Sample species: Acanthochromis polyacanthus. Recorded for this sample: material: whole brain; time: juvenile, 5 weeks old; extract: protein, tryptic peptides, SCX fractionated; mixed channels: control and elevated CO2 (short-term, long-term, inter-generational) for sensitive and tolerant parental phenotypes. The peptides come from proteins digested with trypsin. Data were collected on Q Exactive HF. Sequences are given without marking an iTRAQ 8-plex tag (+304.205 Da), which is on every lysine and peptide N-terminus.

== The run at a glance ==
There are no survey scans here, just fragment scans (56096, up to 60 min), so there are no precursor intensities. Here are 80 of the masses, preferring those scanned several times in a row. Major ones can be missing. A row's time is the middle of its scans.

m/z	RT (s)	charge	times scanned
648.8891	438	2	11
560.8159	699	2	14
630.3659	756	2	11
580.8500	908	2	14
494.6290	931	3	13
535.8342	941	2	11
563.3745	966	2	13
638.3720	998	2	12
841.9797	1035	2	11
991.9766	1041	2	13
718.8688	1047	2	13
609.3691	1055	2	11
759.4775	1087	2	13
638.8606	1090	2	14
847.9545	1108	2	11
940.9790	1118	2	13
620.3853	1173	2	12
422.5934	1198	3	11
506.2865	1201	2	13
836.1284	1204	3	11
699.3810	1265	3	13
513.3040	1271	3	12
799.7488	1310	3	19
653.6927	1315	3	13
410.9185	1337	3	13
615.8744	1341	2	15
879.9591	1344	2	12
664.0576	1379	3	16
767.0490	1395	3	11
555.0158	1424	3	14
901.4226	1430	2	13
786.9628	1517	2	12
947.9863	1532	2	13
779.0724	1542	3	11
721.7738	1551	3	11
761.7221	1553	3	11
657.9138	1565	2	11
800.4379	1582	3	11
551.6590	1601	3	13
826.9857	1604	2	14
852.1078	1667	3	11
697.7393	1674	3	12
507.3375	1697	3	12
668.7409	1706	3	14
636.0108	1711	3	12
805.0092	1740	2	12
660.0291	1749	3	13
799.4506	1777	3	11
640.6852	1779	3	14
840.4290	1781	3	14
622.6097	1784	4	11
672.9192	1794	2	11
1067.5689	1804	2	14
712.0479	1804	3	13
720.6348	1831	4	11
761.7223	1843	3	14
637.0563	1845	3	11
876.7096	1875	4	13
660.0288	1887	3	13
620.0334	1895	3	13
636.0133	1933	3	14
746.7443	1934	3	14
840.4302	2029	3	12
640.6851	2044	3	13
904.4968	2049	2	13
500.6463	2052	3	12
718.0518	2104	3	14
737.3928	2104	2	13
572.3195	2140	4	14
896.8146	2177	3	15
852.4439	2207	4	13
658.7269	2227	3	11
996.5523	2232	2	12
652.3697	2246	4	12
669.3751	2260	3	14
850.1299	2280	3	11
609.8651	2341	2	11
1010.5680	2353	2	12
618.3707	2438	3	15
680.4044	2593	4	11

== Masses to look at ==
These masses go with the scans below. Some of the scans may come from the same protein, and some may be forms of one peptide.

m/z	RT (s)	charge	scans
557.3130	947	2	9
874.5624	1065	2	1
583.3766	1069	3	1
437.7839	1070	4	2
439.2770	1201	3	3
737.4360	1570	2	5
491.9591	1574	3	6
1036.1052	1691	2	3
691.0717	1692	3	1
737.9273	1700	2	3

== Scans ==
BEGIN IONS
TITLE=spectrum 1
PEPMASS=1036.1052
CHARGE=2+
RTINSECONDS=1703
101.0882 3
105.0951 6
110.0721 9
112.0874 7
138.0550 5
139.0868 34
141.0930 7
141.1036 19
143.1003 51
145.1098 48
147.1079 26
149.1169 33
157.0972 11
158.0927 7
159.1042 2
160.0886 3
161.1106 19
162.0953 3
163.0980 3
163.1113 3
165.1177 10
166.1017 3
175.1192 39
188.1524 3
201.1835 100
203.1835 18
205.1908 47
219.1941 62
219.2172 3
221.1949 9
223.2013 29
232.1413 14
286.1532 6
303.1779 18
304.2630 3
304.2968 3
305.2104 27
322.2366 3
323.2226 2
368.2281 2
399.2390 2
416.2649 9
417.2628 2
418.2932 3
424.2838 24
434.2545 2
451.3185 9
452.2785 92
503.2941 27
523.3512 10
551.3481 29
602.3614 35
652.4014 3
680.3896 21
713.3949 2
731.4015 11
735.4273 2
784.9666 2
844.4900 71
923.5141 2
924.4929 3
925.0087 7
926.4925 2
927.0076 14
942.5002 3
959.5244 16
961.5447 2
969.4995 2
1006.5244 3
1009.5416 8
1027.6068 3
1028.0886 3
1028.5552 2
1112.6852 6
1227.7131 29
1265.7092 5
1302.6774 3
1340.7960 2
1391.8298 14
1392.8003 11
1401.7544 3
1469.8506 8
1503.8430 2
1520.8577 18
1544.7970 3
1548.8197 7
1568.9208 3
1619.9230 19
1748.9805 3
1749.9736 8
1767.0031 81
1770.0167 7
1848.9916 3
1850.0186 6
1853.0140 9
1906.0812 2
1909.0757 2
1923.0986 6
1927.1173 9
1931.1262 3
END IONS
Possible identities: {"FVEKDLEVSLAGR": "99%"}
From: Dehydrogenase/reductase 12-like a (A0A3Q1EZH8)
Marked peaks: immonium R-NH3 112.0874, y1-NH3+ 158.0927, y1+ 175.1192, y2+ 232.1413, y3-NH3+ 286.1532, y3+ 303.1779, whole tag 305.2104, y4-NH3+ 399.2390, y4+ 416.2649, a1+ 424.2838, b1+ 452.2785, y5+ 503.2941, a2+ 523.3512, b2+ 551.3481, y6+ 602.3614, a3+ 652.4014, b3+ 680.3896, y7-H2O+ 713.3949, y7+ 731.4015, b7++ 735.4273, b8++ 784.9666, y8+ 844.4900, y9-NH3+ 942.5002, y9+ 959.5244, parent-NH3++ 1027.6068, b4+ 1112.6852, b5+ 1227.7131, b6+ 1340.7960, y10+ 1391.8298, b7+ 1469.8506, y11-NH3+ 1503.8430, y11+ 1520.8577, b8+ 1568.9208, y12+ 1619.9230

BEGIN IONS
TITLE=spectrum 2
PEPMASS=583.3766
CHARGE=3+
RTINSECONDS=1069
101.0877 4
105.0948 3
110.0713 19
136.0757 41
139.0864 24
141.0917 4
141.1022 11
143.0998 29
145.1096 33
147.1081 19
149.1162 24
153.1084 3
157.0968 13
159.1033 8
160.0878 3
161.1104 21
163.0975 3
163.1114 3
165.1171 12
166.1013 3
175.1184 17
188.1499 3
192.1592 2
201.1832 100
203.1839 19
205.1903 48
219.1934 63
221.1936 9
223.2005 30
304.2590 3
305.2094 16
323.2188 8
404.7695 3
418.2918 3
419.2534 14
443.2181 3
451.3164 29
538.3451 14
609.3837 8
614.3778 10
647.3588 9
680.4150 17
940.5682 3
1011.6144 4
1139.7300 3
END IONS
Possible identities: {"KAFLAASK": "90%"}
From: Dehydrogenase/reductase 12-like a (A0A3Q1EZH8)
Marked peaks: whole tag 305.2094, b2++ 404.7695, y1+ 451.3164, y2+ 538.3451, y3+ 609.3837, y4+ 680.4150, y6+ 940.5682, y7+ 1011.6144, b5+ 1139.7300

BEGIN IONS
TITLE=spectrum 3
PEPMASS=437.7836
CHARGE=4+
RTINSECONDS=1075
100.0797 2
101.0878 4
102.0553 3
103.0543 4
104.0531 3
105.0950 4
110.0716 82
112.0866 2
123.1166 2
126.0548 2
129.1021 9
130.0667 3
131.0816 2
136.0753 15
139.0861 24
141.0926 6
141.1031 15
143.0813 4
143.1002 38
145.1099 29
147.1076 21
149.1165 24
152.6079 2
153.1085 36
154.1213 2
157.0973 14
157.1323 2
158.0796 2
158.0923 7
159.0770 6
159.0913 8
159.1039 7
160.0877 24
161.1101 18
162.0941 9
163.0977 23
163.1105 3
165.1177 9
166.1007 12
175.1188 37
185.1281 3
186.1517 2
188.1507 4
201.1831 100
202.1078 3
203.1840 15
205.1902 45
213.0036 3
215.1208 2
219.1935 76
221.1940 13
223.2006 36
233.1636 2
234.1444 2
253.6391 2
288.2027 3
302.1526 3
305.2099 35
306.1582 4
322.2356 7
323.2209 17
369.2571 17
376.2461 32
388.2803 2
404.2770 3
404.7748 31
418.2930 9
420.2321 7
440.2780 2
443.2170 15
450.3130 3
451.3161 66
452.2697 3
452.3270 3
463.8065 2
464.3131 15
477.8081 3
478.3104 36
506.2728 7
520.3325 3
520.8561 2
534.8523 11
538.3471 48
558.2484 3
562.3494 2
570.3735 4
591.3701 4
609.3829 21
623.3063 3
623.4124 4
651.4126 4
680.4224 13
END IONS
Same neutral mass as scan 2, at another charge and at about the same time. Shared peaks include scan 2's b2++, y1+, y2+, y3+ and y4+.
Possible identities: {"KAFLAASK": "99%"}
From: Dehydrogenase/reductase 12-like a (A0A3Q1EZH8)
Marked peaks: whole tag 305.2099, b1++ 369.2571, b2++ 404.7748, y1+ 451.3161, b3++ 478.3104, y2-H2O+ 520.3325, b4++ 534.8523, y2+ 538.3471, b5++ 570.3735, y3-H2O+ 591.3701, y3+ 609.3829, y4+ 680.4224

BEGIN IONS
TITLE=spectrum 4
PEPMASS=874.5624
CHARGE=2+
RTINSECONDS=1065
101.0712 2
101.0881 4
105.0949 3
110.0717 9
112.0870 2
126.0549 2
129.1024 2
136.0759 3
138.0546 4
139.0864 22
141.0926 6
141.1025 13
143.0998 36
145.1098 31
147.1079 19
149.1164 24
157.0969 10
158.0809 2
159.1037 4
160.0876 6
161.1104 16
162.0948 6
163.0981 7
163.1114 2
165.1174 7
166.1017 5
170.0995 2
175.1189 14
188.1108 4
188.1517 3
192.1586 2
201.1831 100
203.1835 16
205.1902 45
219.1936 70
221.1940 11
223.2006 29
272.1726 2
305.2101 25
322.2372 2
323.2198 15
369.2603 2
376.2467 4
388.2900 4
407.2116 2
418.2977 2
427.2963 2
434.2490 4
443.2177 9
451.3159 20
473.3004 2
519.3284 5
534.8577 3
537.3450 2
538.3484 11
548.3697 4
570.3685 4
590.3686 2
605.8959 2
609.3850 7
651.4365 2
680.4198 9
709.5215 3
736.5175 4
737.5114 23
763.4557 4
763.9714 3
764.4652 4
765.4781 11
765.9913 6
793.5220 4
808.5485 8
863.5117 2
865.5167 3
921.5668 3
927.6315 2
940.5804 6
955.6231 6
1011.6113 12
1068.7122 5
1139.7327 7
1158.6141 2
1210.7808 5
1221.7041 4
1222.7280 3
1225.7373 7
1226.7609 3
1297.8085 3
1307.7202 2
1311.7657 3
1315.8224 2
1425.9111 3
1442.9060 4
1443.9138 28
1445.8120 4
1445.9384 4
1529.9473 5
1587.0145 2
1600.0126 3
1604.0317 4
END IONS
The same neutral mass as scan 2, in a different charge state and at about the same time. Shared peaks include that scan's b5+, y1+, y2+, y3+, y4+, y6+ and y7+.
Possible identities: {"KAFLAASK": "99%"}
From: Dehydrogenase/reductase 12-like a (A0A3Q1EZH8)
Marked peaks: whole tag 305.2101, y1+ 451.3159, b4++ 534.8577, y2+ 538.3484, b5++ 570.3685, b6++ 605.8959, y3+ 609.3850, y4+ 680.4198, a1+ 709.5215, b1+ 737.5114, y5+ 793.5220, b2+ 808.5485, a3+ 927.6315, y6+ 940.5804, b3+ 955.6231, y7+ 1011.6113, b4+ 1068.7122, b5+ 1139.7327, b6+ 1210.7808, b7+ 1297.8085

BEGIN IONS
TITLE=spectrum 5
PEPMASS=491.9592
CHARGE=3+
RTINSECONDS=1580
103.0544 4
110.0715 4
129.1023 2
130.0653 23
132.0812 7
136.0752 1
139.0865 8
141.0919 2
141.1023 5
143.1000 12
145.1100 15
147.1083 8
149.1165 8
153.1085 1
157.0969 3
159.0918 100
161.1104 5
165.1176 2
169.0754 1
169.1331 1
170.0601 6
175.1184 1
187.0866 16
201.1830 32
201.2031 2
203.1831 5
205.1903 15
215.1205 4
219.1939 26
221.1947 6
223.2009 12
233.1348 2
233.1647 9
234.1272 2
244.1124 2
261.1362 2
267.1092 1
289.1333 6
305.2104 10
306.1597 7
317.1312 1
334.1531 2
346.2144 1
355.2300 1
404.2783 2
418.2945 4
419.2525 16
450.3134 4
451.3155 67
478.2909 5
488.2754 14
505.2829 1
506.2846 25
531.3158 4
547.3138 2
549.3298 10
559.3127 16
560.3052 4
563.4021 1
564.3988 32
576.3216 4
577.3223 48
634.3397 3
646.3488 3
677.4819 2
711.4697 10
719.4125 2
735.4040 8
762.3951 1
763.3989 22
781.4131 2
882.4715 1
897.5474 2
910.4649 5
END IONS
Possible identities: {"NSAWFLK": "99%"}
From: Dehydrogenase/reductase 12-like a (A0A3Q1EZH8)
Marked peaks: immonium W 159.0918, whole tag 305.2104, internal WF-CO 306.1597, internal WF 334.1531, b1+ 419.2525, y1+ 451.3155, a2+ 478.2909, b2-H2O+ 488.2754, b2+ 506.2846, a3+ 549.3298, b3-H2O+ 559.3127, y2+ 564.3988, b3+ 577.3223, y3+ 711.4697, a4+ 735.4040, b4+ 763.3989, a5+ 882.4715, y4+ 897.5474, b5+ 910.4649

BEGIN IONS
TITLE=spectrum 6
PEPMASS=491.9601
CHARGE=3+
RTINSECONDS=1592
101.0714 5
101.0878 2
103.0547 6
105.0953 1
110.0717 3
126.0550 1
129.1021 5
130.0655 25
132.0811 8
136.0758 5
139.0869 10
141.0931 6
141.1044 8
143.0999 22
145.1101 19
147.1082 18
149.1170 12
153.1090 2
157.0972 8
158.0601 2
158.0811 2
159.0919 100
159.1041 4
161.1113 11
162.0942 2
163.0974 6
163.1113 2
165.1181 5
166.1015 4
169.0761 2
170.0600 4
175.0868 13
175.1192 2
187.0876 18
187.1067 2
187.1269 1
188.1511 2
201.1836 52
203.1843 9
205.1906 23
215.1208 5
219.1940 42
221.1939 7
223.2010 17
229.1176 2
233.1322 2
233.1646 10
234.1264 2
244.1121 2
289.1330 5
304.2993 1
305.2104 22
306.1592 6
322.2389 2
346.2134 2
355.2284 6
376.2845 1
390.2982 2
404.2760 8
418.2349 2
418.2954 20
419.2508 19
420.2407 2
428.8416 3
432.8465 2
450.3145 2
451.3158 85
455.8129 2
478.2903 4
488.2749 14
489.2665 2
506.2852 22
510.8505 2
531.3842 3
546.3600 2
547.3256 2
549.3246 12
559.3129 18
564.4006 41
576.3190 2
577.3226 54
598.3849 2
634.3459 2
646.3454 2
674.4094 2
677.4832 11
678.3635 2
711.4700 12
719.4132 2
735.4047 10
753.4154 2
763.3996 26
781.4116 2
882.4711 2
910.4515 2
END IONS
Same precursor as scan 5 and at about the same time. Recurring here: scan 5's b1+, b2+, b3+, b4+, y1+, y2+ and y3+.
Possible identities: {"NSAWFLK": "99%"}
From: Dehydrogenase/reductase 12-like a (A0A3Q1EZH8)
Marked peaks: immonium W 159.0919, whole tag 305.2104, b1+ 419.2508, y1+ 451.3158, a2+ 478.2903, b2-H2O+ 488.2749, b2+ 506.2852, a3+ 549.3246, b3-H2O+ 559.3129, y2+ 564.4006, b3+ 577.3226, y3+ 711.4700, a4+ 735.4047, b4+ 763.3996

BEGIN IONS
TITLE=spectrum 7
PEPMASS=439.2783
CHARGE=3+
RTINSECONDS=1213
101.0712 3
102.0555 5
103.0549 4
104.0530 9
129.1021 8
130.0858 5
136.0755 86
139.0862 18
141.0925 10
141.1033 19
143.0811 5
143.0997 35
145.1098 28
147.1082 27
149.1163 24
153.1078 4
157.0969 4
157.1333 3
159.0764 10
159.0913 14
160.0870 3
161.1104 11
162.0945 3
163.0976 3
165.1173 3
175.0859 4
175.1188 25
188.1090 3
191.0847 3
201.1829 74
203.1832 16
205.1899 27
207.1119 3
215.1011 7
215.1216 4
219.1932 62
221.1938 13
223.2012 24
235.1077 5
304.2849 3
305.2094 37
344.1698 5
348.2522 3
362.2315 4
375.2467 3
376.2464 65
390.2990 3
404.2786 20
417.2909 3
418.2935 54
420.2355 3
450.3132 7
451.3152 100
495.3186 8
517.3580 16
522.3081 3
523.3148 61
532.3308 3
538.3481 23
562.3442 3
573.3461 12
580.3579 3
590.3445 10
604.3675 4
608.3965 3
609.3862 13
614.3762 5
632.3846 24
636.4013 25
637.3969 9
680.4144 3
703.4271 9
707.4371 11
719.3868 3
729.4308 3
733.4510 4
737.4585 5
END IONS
Compared with scan 3, this peptide measures about 432.29 Da lighter. Recurring here: scan 3's y1+, y2+, y3+ and y4+.
Possible identities: {"AFLAASK": "99%"}
From: Dehydrogenase/reductase 12-like a (A0A3Q1EZH8)
Marked peaks: whole tag 305.2094, a1+ 348.2522, b1+ 376.2464, y1+ 451.3152, a2+ 495.3186, b2+ 523.3148, y2+ 538.3481, a3+ 608.3965, y3+ 609.3862, b3+ 636.4013, y4+ 680.4144, b4+ 707.4371

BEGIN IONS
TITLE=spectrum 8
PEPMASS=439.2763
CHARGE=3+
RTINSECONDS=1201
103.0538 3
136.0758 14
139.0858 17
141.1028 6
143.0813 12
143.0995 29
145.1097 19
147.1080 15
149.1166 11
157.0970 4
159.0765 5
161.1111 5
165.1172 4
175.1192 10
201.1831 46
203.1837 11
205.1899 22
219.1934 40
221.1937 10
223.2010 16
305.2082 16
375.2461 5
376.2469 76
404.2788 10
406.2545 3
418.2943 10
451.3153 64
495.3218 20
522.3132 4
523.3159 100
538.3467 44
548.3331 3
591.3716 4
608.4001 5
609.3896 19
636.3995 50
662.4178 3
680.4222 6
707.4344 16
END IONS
The same precursor as scan 7 and at about the same time. Recurring here: that scan's b1+, b2+, b3+, b4+, y1+, y2+, y3+ and y4+.
Possible identities: {"AFLAASK": "99%"}
From: Dehydrogenase/reductase 12-like a (A0A3Q1EZH8)
Marked peaks: internal AA 143.0813, internal AS 159.0765, whole tag 305.2082, b1+ 376.2469, y1+ 451.3153, a2+ 495.3218, b2+ 523.3159, y2+ 538.3467, y3-H2O+ 591.3716, a3+ 608.4001, y3+ 609.3896, b3+ 636.3995, y4+ 680.4222, b4+ 707.4344

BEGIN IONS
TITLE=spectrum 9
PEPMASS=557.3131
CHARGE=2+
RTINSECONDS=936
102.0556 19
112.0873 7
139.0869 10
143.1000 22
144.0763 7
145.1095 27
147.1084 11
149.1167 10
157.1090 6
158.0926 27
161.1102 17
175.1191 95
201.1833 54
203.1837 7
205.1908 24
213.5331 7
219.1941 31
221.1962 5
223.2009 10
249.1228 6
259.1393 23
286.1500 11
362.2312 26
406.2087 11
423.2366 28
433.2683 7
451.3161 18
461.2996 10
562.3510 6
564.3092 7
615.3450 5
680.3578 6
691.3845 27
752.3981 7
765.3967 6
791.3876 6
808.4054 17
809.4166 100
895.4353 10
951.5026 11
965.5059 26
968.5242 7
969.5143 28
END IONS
Possible identities: {"GVTEFTR": "95%"}
From: Dehydrogenase/reductase 12-like a (A0A3Q1EZH8)
Marked peaks: immonium E 102.0556, immonium R-NH3 112.0873, y1-H2O+ 157.1090, y1-NH3+ 158.0926, y1+ 175.1191, y2-NH3+ 259.1393, b1+ 362.2312, y3-NH3+ 406.2087, y3+ 423.2366, b2+ 461.2996, b3+ 562.3510, b4+ 691.3845, y6+ 752.3981

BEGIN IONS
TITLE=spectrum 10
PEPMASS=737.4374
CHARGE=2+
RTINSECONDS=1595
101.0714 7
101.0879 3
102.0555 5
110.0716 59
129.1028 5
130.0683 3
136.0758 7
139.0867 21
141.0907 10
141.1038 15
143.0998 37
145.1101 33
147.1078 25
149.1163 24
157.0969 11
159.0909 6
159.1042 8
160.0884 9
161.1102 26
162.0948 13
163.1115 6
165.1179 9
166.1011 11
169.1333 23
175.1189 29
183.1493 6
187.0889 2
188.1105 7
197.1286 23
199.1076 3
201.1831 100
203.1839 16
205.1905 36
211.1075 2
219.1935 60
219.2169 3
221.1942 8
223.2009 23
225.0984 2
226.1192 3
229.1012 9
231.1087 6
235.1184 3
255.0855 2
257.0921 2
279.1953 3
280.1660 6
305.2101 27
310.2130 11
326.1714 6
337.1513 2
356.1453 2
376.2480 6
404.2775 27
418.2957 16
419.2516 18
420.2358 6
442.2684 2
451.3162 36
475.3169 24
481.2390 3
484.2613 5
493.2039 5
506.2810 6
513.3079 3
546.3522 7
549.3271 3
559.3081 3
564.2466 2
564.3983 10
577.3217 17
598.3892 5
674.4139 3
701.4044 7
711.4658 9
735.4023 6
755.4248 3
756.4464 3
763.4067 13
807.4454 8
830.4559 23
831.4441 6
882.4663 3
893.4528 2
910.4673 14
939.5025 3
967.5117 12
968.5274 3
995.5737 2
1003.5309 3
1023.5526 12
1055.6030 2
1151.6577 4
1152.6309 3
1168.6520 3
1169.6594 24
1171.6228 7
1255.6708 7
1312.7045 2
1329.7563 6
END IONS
Same neutral mass as scan 6, in a different charge state and at about the same time. Shared peaks include scan 6's b1+, b2+, b3+, b4+, y1+, y2+ and y3+.
Possible identities: {"NSAWFLK": "90%"}
From: Dehydrogenase/reductase 12-like a (A0A3Q1EZH8)
Marked peaks: immonium W 159.0909, whole tag 305.2101, b1+ 419.2516, y1+ 451.3162, b2+ 506.2810, a3+ 549.3271, b3-H2O+ 559.3081, y2+ 564.3983, b3+ 577.3217, y3+ 711.4658, a4+ 735.4023, b4+ 763.4067, a5+ 882.4663, b5-NH3+ 893.4528, b5+ 910.4673, b6+ 1023.5526, y6+ 1055.6030

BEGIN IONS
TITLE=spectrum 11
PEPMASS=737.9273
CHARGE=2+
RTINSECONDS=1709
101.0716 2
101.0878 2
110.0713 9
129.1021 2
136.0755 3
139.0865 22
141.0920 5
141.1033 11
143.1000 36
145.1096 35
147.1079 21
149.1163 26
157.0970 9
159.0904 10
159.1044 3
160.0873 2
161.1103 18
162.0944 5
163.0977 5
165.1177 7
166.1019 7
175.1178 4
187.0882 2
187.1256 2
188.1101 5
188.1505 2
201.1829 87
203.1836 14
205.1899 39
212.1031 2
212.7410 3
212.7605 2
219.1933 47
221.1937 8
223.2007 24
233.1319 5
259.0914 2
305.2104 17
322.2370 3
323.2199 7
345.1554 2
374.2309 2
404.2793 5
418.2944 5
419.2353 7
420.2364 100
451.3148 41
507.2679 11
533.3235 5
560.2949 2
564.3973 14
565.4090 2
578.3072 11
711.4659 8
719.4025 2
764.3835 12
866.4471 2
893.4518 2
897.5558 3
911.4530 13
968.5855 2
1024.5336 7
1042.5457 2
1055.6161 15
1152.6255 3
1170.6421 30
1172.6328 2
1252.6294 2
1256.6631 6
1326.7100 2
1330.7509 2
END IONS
Relative to scan 10, this peptide measures about 0.98 Da heavier. The peaks in common include that scan's y1+, y2+, y3+ and y6+. Shifted by that mass: scan 10's b1+ to 420.2364, b2+ to 507.2679, b3+ to 578.3072, b4+ to 764.3835, b5+ to 911.4530.
Possible identities: {"N(+0.98)SAWFLK": "99%"}
From: Dehydrogenase/reductase 12-like a (A0A3Q1EZH8)
Marked peaks: immonium W 159.0904, whole tag 305.2104, internal SAW 345.1554, b1+ 420.2364, y1+ 451.3148, b2+ 507.2679, b3-H2O+ 560.2949, y2+ 564.3973, b3+ 578.3072, y3+ 711.4659, b4+ 764.3835, b5+ 911.4530, y5+ 968.5855, b6+ 1024.5336, y6+ 1055.6161

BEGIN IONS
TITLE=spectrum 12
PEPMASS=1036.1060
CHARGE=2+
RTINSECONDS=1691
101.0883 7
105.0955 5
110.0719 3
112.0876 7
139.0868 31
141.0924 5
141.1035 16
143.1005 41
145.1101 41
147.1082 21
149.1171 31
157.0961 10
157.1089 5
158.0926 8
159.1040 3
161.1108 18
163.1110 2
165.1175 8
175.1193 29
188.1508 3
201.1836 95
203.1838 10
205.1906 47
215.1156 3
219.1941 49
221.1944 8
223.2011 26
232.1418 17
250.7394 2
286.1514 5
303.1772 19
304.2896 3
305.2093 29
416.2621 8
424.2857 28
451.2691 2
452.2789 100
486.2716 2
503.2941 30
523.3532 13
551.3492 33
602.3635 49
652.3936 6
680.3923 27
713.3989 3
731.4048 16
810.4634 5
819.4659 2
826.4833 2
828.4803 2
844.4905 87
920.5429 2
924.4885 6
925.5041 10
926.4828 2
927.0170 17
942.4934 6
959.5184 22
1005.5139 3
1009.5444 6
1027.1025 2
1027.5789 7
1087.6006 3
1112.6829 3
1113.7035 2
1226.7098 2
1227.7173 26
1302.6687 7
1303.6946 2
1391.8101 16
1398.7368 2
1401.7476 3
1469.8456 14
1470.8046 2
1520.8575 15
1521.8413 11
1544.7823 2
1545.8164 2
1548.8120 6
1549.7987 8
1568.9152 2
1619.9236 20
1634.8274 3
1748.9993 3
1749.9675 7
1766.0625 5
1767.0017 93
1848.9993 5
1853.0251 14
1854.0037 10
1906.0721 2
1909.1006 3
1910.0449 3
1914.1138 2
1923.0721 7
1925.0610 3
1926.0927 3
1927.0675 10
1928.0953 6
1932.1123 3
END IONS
The same precursor as scan 1 and at about the same time. Recurring here: scan 1's y5+, y6+, y7+, y8+, y9+, y10+, y11+ and y12+.
Possible identities: {"FVEKDLEVSLAGR": "99%"}
From: Dehydrogenase/reductase 12-like a (A0A3Q1EZH8)
Marked peaks: immonium R-NH3 112.0876, y1-H2O+ 157.1089, y1-NH3+ 158.0926, y1+ 175.1193, y2-NH3+ 215.1156, y2+ 232.1418, y3-NH3+ 286.1514, y3+ 303.1772, y4+ 416.2621, a1+ 424.2857, b1+ 452.2789, y5-NH3+ 486.2716, y5+ 503.2941, a2+ 523.3532, b2+ 551.3492, y6+ 602.3635, a3+ 652.3936, b3+ 680.3923, y7-H2O+ 713.3989, y7+ 731.4048, y12++ 810.4634, b9-H2O++ 819.4659, y8-H2O+ 826.4833, b9++ 828.4803, y8+ 844.4905, b11++ 920.5429, y9-NH3+ 942.4934, y9+ 959.5184, parent-H2O++ 1027.1025, parent-NH3++ 1027.5789, b4+ 1112.6829, b5+ 1227.7173, y10+ 1391.8101, b7+ 1469.8456, y11+ 1520.8575, b8+ 1568.9152, y12+ 1619.9236

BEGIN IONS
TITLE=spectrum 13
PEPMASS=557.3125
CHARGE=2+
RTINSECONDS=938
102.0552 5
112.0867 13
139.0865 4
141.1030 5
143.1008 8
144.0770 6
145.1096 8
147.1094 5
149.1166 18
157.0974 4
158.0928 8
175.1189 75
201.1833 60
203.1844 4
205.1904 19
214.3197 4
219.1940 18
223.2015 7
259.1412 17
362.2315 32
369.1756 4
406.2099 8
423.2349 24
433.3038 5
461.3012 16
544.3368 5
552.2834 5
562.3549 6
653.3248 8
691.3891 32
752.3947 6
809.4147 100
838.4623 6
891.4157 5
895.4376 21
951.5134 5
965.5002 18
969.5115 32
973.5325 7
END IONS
The same precursor as scan 9 and at about the same time. The peaks in common include that scan's b1+, b2+, b3+, b4+, y1+, y3+ and y6+.
Possible identities: {"GVTEFTR": "99%"}
From: Dehydrogenase/reductase 12-like a (A0A3Q1EZH8)
Marked peaks: immonium E 102.0552, immonium R-NH3 112.0867, y1-NH3+ 158.0928, y1+ 175.1189, y2-NH3+ 259.1412, b1+ 362.2315, y3-NH3+ 406.2099, y3+ 423.2349, a2+ 433.3038, b2+ 461.3012, b3-H2O+ 544.3368, y4+ 552.2834, b3+ 562.3549, y5+ 653.3248, b4+ 691.3891, y6+ 752.3947, b5+ 838.4623

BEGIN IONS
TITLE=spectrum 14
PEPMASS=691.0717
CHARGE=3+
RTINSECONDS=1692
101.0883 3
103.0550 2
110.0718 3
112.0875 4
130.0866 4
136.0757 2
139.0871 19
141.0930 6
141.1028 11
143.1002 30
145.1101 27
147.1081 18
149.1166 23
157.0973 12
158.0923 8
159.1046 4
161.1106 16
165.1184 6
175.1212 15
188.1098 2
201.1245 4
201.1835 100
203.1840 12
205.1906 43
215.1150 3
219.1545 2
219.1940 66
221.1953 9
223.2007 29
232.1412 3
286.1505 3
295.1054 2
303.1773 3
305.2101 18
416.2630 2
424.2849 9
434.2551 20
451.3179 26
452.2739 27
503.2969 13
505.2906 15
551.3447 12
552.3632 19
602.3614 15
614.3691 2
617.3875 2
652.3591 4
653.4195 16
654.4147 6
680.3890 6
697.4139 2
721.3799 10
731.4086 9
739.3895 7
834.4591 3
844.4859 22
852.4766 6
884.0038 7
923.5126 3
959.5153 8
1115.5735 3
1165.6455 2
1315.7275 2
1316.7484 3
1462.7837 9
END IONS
The same neutral mass as scan 1, at another charge and at about the same time. Shared peaks include that scan's y2+, y3+, y4+, y5+, y6+, y7+, y8+ and y9+.
Possible identities: {"FVEKDLEVSLAGR": "99%"}
From: Dehydrogenase/reductase 12-like a (A0A3Q1EZH8)
Marked peaks: immonium R-NH3 112.0875, y1-NH3+ 158.0923, y1+ 175.1212, y2-NH3+ 215.1150, y2+ 232.1412, y3-NH3+ 286.1505, y3+ 303.1773, whole tag 305.2101, y4+ 416.2630, a1+ 424.2849, b1+ 452.2739, y5+ 503.2969, b2+ 551.3447, y6+ 602.3614, b5++ 614.3691, b3+ 680.3890, y7+ 731.4086, y8+ 844.4859, y9+ 959.5153

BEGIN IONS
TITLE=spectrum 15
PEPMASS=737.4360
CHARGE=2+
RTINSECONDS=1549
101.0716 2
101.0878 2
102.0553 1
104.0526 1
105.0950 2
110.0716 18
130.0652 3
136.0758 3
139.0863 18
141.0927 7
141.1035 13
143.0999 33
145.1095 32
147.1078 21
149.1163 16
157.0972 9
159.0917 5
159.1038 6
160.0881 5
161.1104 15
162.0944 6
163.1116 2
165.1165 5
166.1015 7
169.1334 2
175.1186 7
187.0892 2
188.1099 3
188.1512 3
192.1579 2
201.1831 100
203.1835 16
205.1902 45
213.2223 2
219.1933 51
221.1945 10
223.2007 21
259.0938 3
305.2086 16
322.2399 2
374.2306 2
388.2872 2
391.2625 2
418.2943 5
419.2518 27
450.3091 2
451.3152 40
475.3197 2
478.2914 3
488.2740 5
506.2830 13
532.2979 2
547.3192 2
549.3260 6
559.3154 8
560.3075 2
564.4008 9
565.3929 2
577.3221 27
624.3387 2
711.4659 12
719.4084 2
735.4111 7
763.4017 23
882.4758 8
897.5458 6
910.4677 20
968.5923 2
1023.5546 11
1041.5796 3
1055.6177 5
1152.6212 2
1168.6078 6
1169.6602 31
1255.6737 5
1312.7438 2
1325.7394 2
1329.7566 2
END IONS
Same neutral mass as scan 6, in a different charge state. The peaks in common include that scan's b1+, b2+, b3+, b4+, y1+, y2+ and y3+.
Possible identities: {"NSAWFLK": "99%"}
From: Dehydrogenase/reductase 12-like a (A0A3Q1EZH8)
Marked peaks: immonium W 159.0917, whole tag 305.2086, a1+ 391.2625, b1+ 419.2518, y1+ 451.3152, a2+ 478.2914, b2-H2O+ 488.2740, b2+ 506.2830, a3+ 549.3260, b3-H2O+ 559.3154, y2+ 564.4008, b3+ 577.3221, y3+ 711.4659, a4+ 735.4111, b4+ 763.4017, a5+ 882.4758, y4+ 897.5458, b5+ 910.4677, y5+ 968.5923, b6+ 1023.5546, y6+ 1055.6177

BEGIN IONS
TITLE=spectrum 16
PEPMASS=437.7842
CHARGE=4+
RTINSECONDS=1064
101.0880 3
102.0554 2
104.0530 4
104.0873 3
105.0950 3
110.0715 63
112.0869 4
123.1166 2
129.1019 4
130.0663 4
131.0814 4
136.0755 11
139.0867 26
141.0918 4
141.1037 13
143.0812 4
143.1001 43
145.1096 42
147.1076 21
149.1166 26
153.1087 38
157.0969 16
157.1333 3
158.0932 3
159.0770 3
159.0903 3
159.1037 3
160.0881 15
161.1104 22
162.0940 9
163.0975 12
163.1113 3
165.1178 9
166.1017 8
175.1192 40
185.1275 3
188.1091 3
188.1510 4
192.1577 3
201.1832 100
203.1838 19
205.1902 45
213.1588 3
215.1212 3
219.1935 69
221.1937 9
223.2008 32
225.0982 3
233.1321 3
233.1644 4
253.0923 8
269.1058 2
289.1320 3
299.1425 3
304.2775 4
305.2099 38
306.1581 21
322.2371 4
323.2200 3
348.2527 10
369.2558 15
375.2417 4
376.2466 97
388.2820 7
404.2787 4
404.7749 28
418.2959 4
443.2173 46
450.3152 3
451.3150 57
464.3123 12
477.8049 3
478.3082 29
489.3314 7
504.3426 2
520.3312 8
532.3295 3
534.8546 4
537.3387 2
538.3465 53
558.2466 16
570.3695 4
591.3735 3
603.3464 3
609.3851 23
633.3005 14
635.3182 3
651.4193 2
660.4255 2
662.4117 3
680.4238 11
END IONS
The same neutral mass as scan 2, at another charge and at about the same time. Shared peaks include that scan's b2++, y1+, y2+, y3+ and y4+.
Possible identities: {"KAFLAASK": "99%"}
From: Dehydrogenase/reductase 12-like a (A0A3Q1EZH8)
Marked peaks: whole tag 305.2099, b1++ 369.2558, b2++ 404.7749, y1+ 451.3150, b3++ 478.3082, y2-H2O+ 520.3312, b4++ 534.8546, y2+ 538.3465, b5++ 570.3695, y3-H2O+ 591.3735, y3+ 609.3851, y4-H2O+ 662.4117, y4+ 680.4238

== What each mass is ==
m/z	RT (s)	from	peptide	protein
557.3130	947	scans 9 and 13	GVTEFTR	Dehydrogenase/reductase 12-like a (A0A3Q1EZH8)
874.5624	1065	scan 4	KAFLAASK	Dehydrogenase/reductase 12-like a (A0A3Q1EZH8)
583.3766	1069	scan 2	KAFLAASK	Dehydrogenase/reductase 12-like a (A0A3Q1EZH8)
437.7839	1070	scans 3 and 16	KAFLAASK	Dehydrogenase/reductase 12-like a (A0A3Q1EZH8)
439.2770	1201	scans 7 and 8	AFLAASK	Dehydrogenase/reductase 12-like a (A0A3Q1EZH8)
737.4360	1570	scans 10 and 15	NSAWFLK	Dehydrogenase/reductase 12-like a (A0A3Q1EZH8)
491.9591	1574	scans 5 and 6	NSAWFLK	Dehydrogenase/reductase 12-like a (A0A3Q1EZH8)
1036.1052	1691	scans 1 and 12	FVEKDLEVSLAGR	Dehydrogenase/reductase 12-like a (A0A3Q1EZH8)
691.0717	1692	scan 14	FVEKDLEVSLAGR	Dehydrogenase/reductase 12-like a (A0A3Q1EZH8)
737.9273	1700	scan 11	N(+0.98)SAWFLK	Dehydrogenase/reductase 12-like a (A0A3Q1EZH8)

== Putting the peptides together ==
- Scans 1, 2, 3, 4, 5, 6, 7, 8, 9, 10, 11, 12, 13, 14, 15 and 16: 5 peptides of Dehydrogenase/reductase 12-like a (A0A3Q1EZH8). These scans cover residues 6-27 and 29-41 of its 320 residues.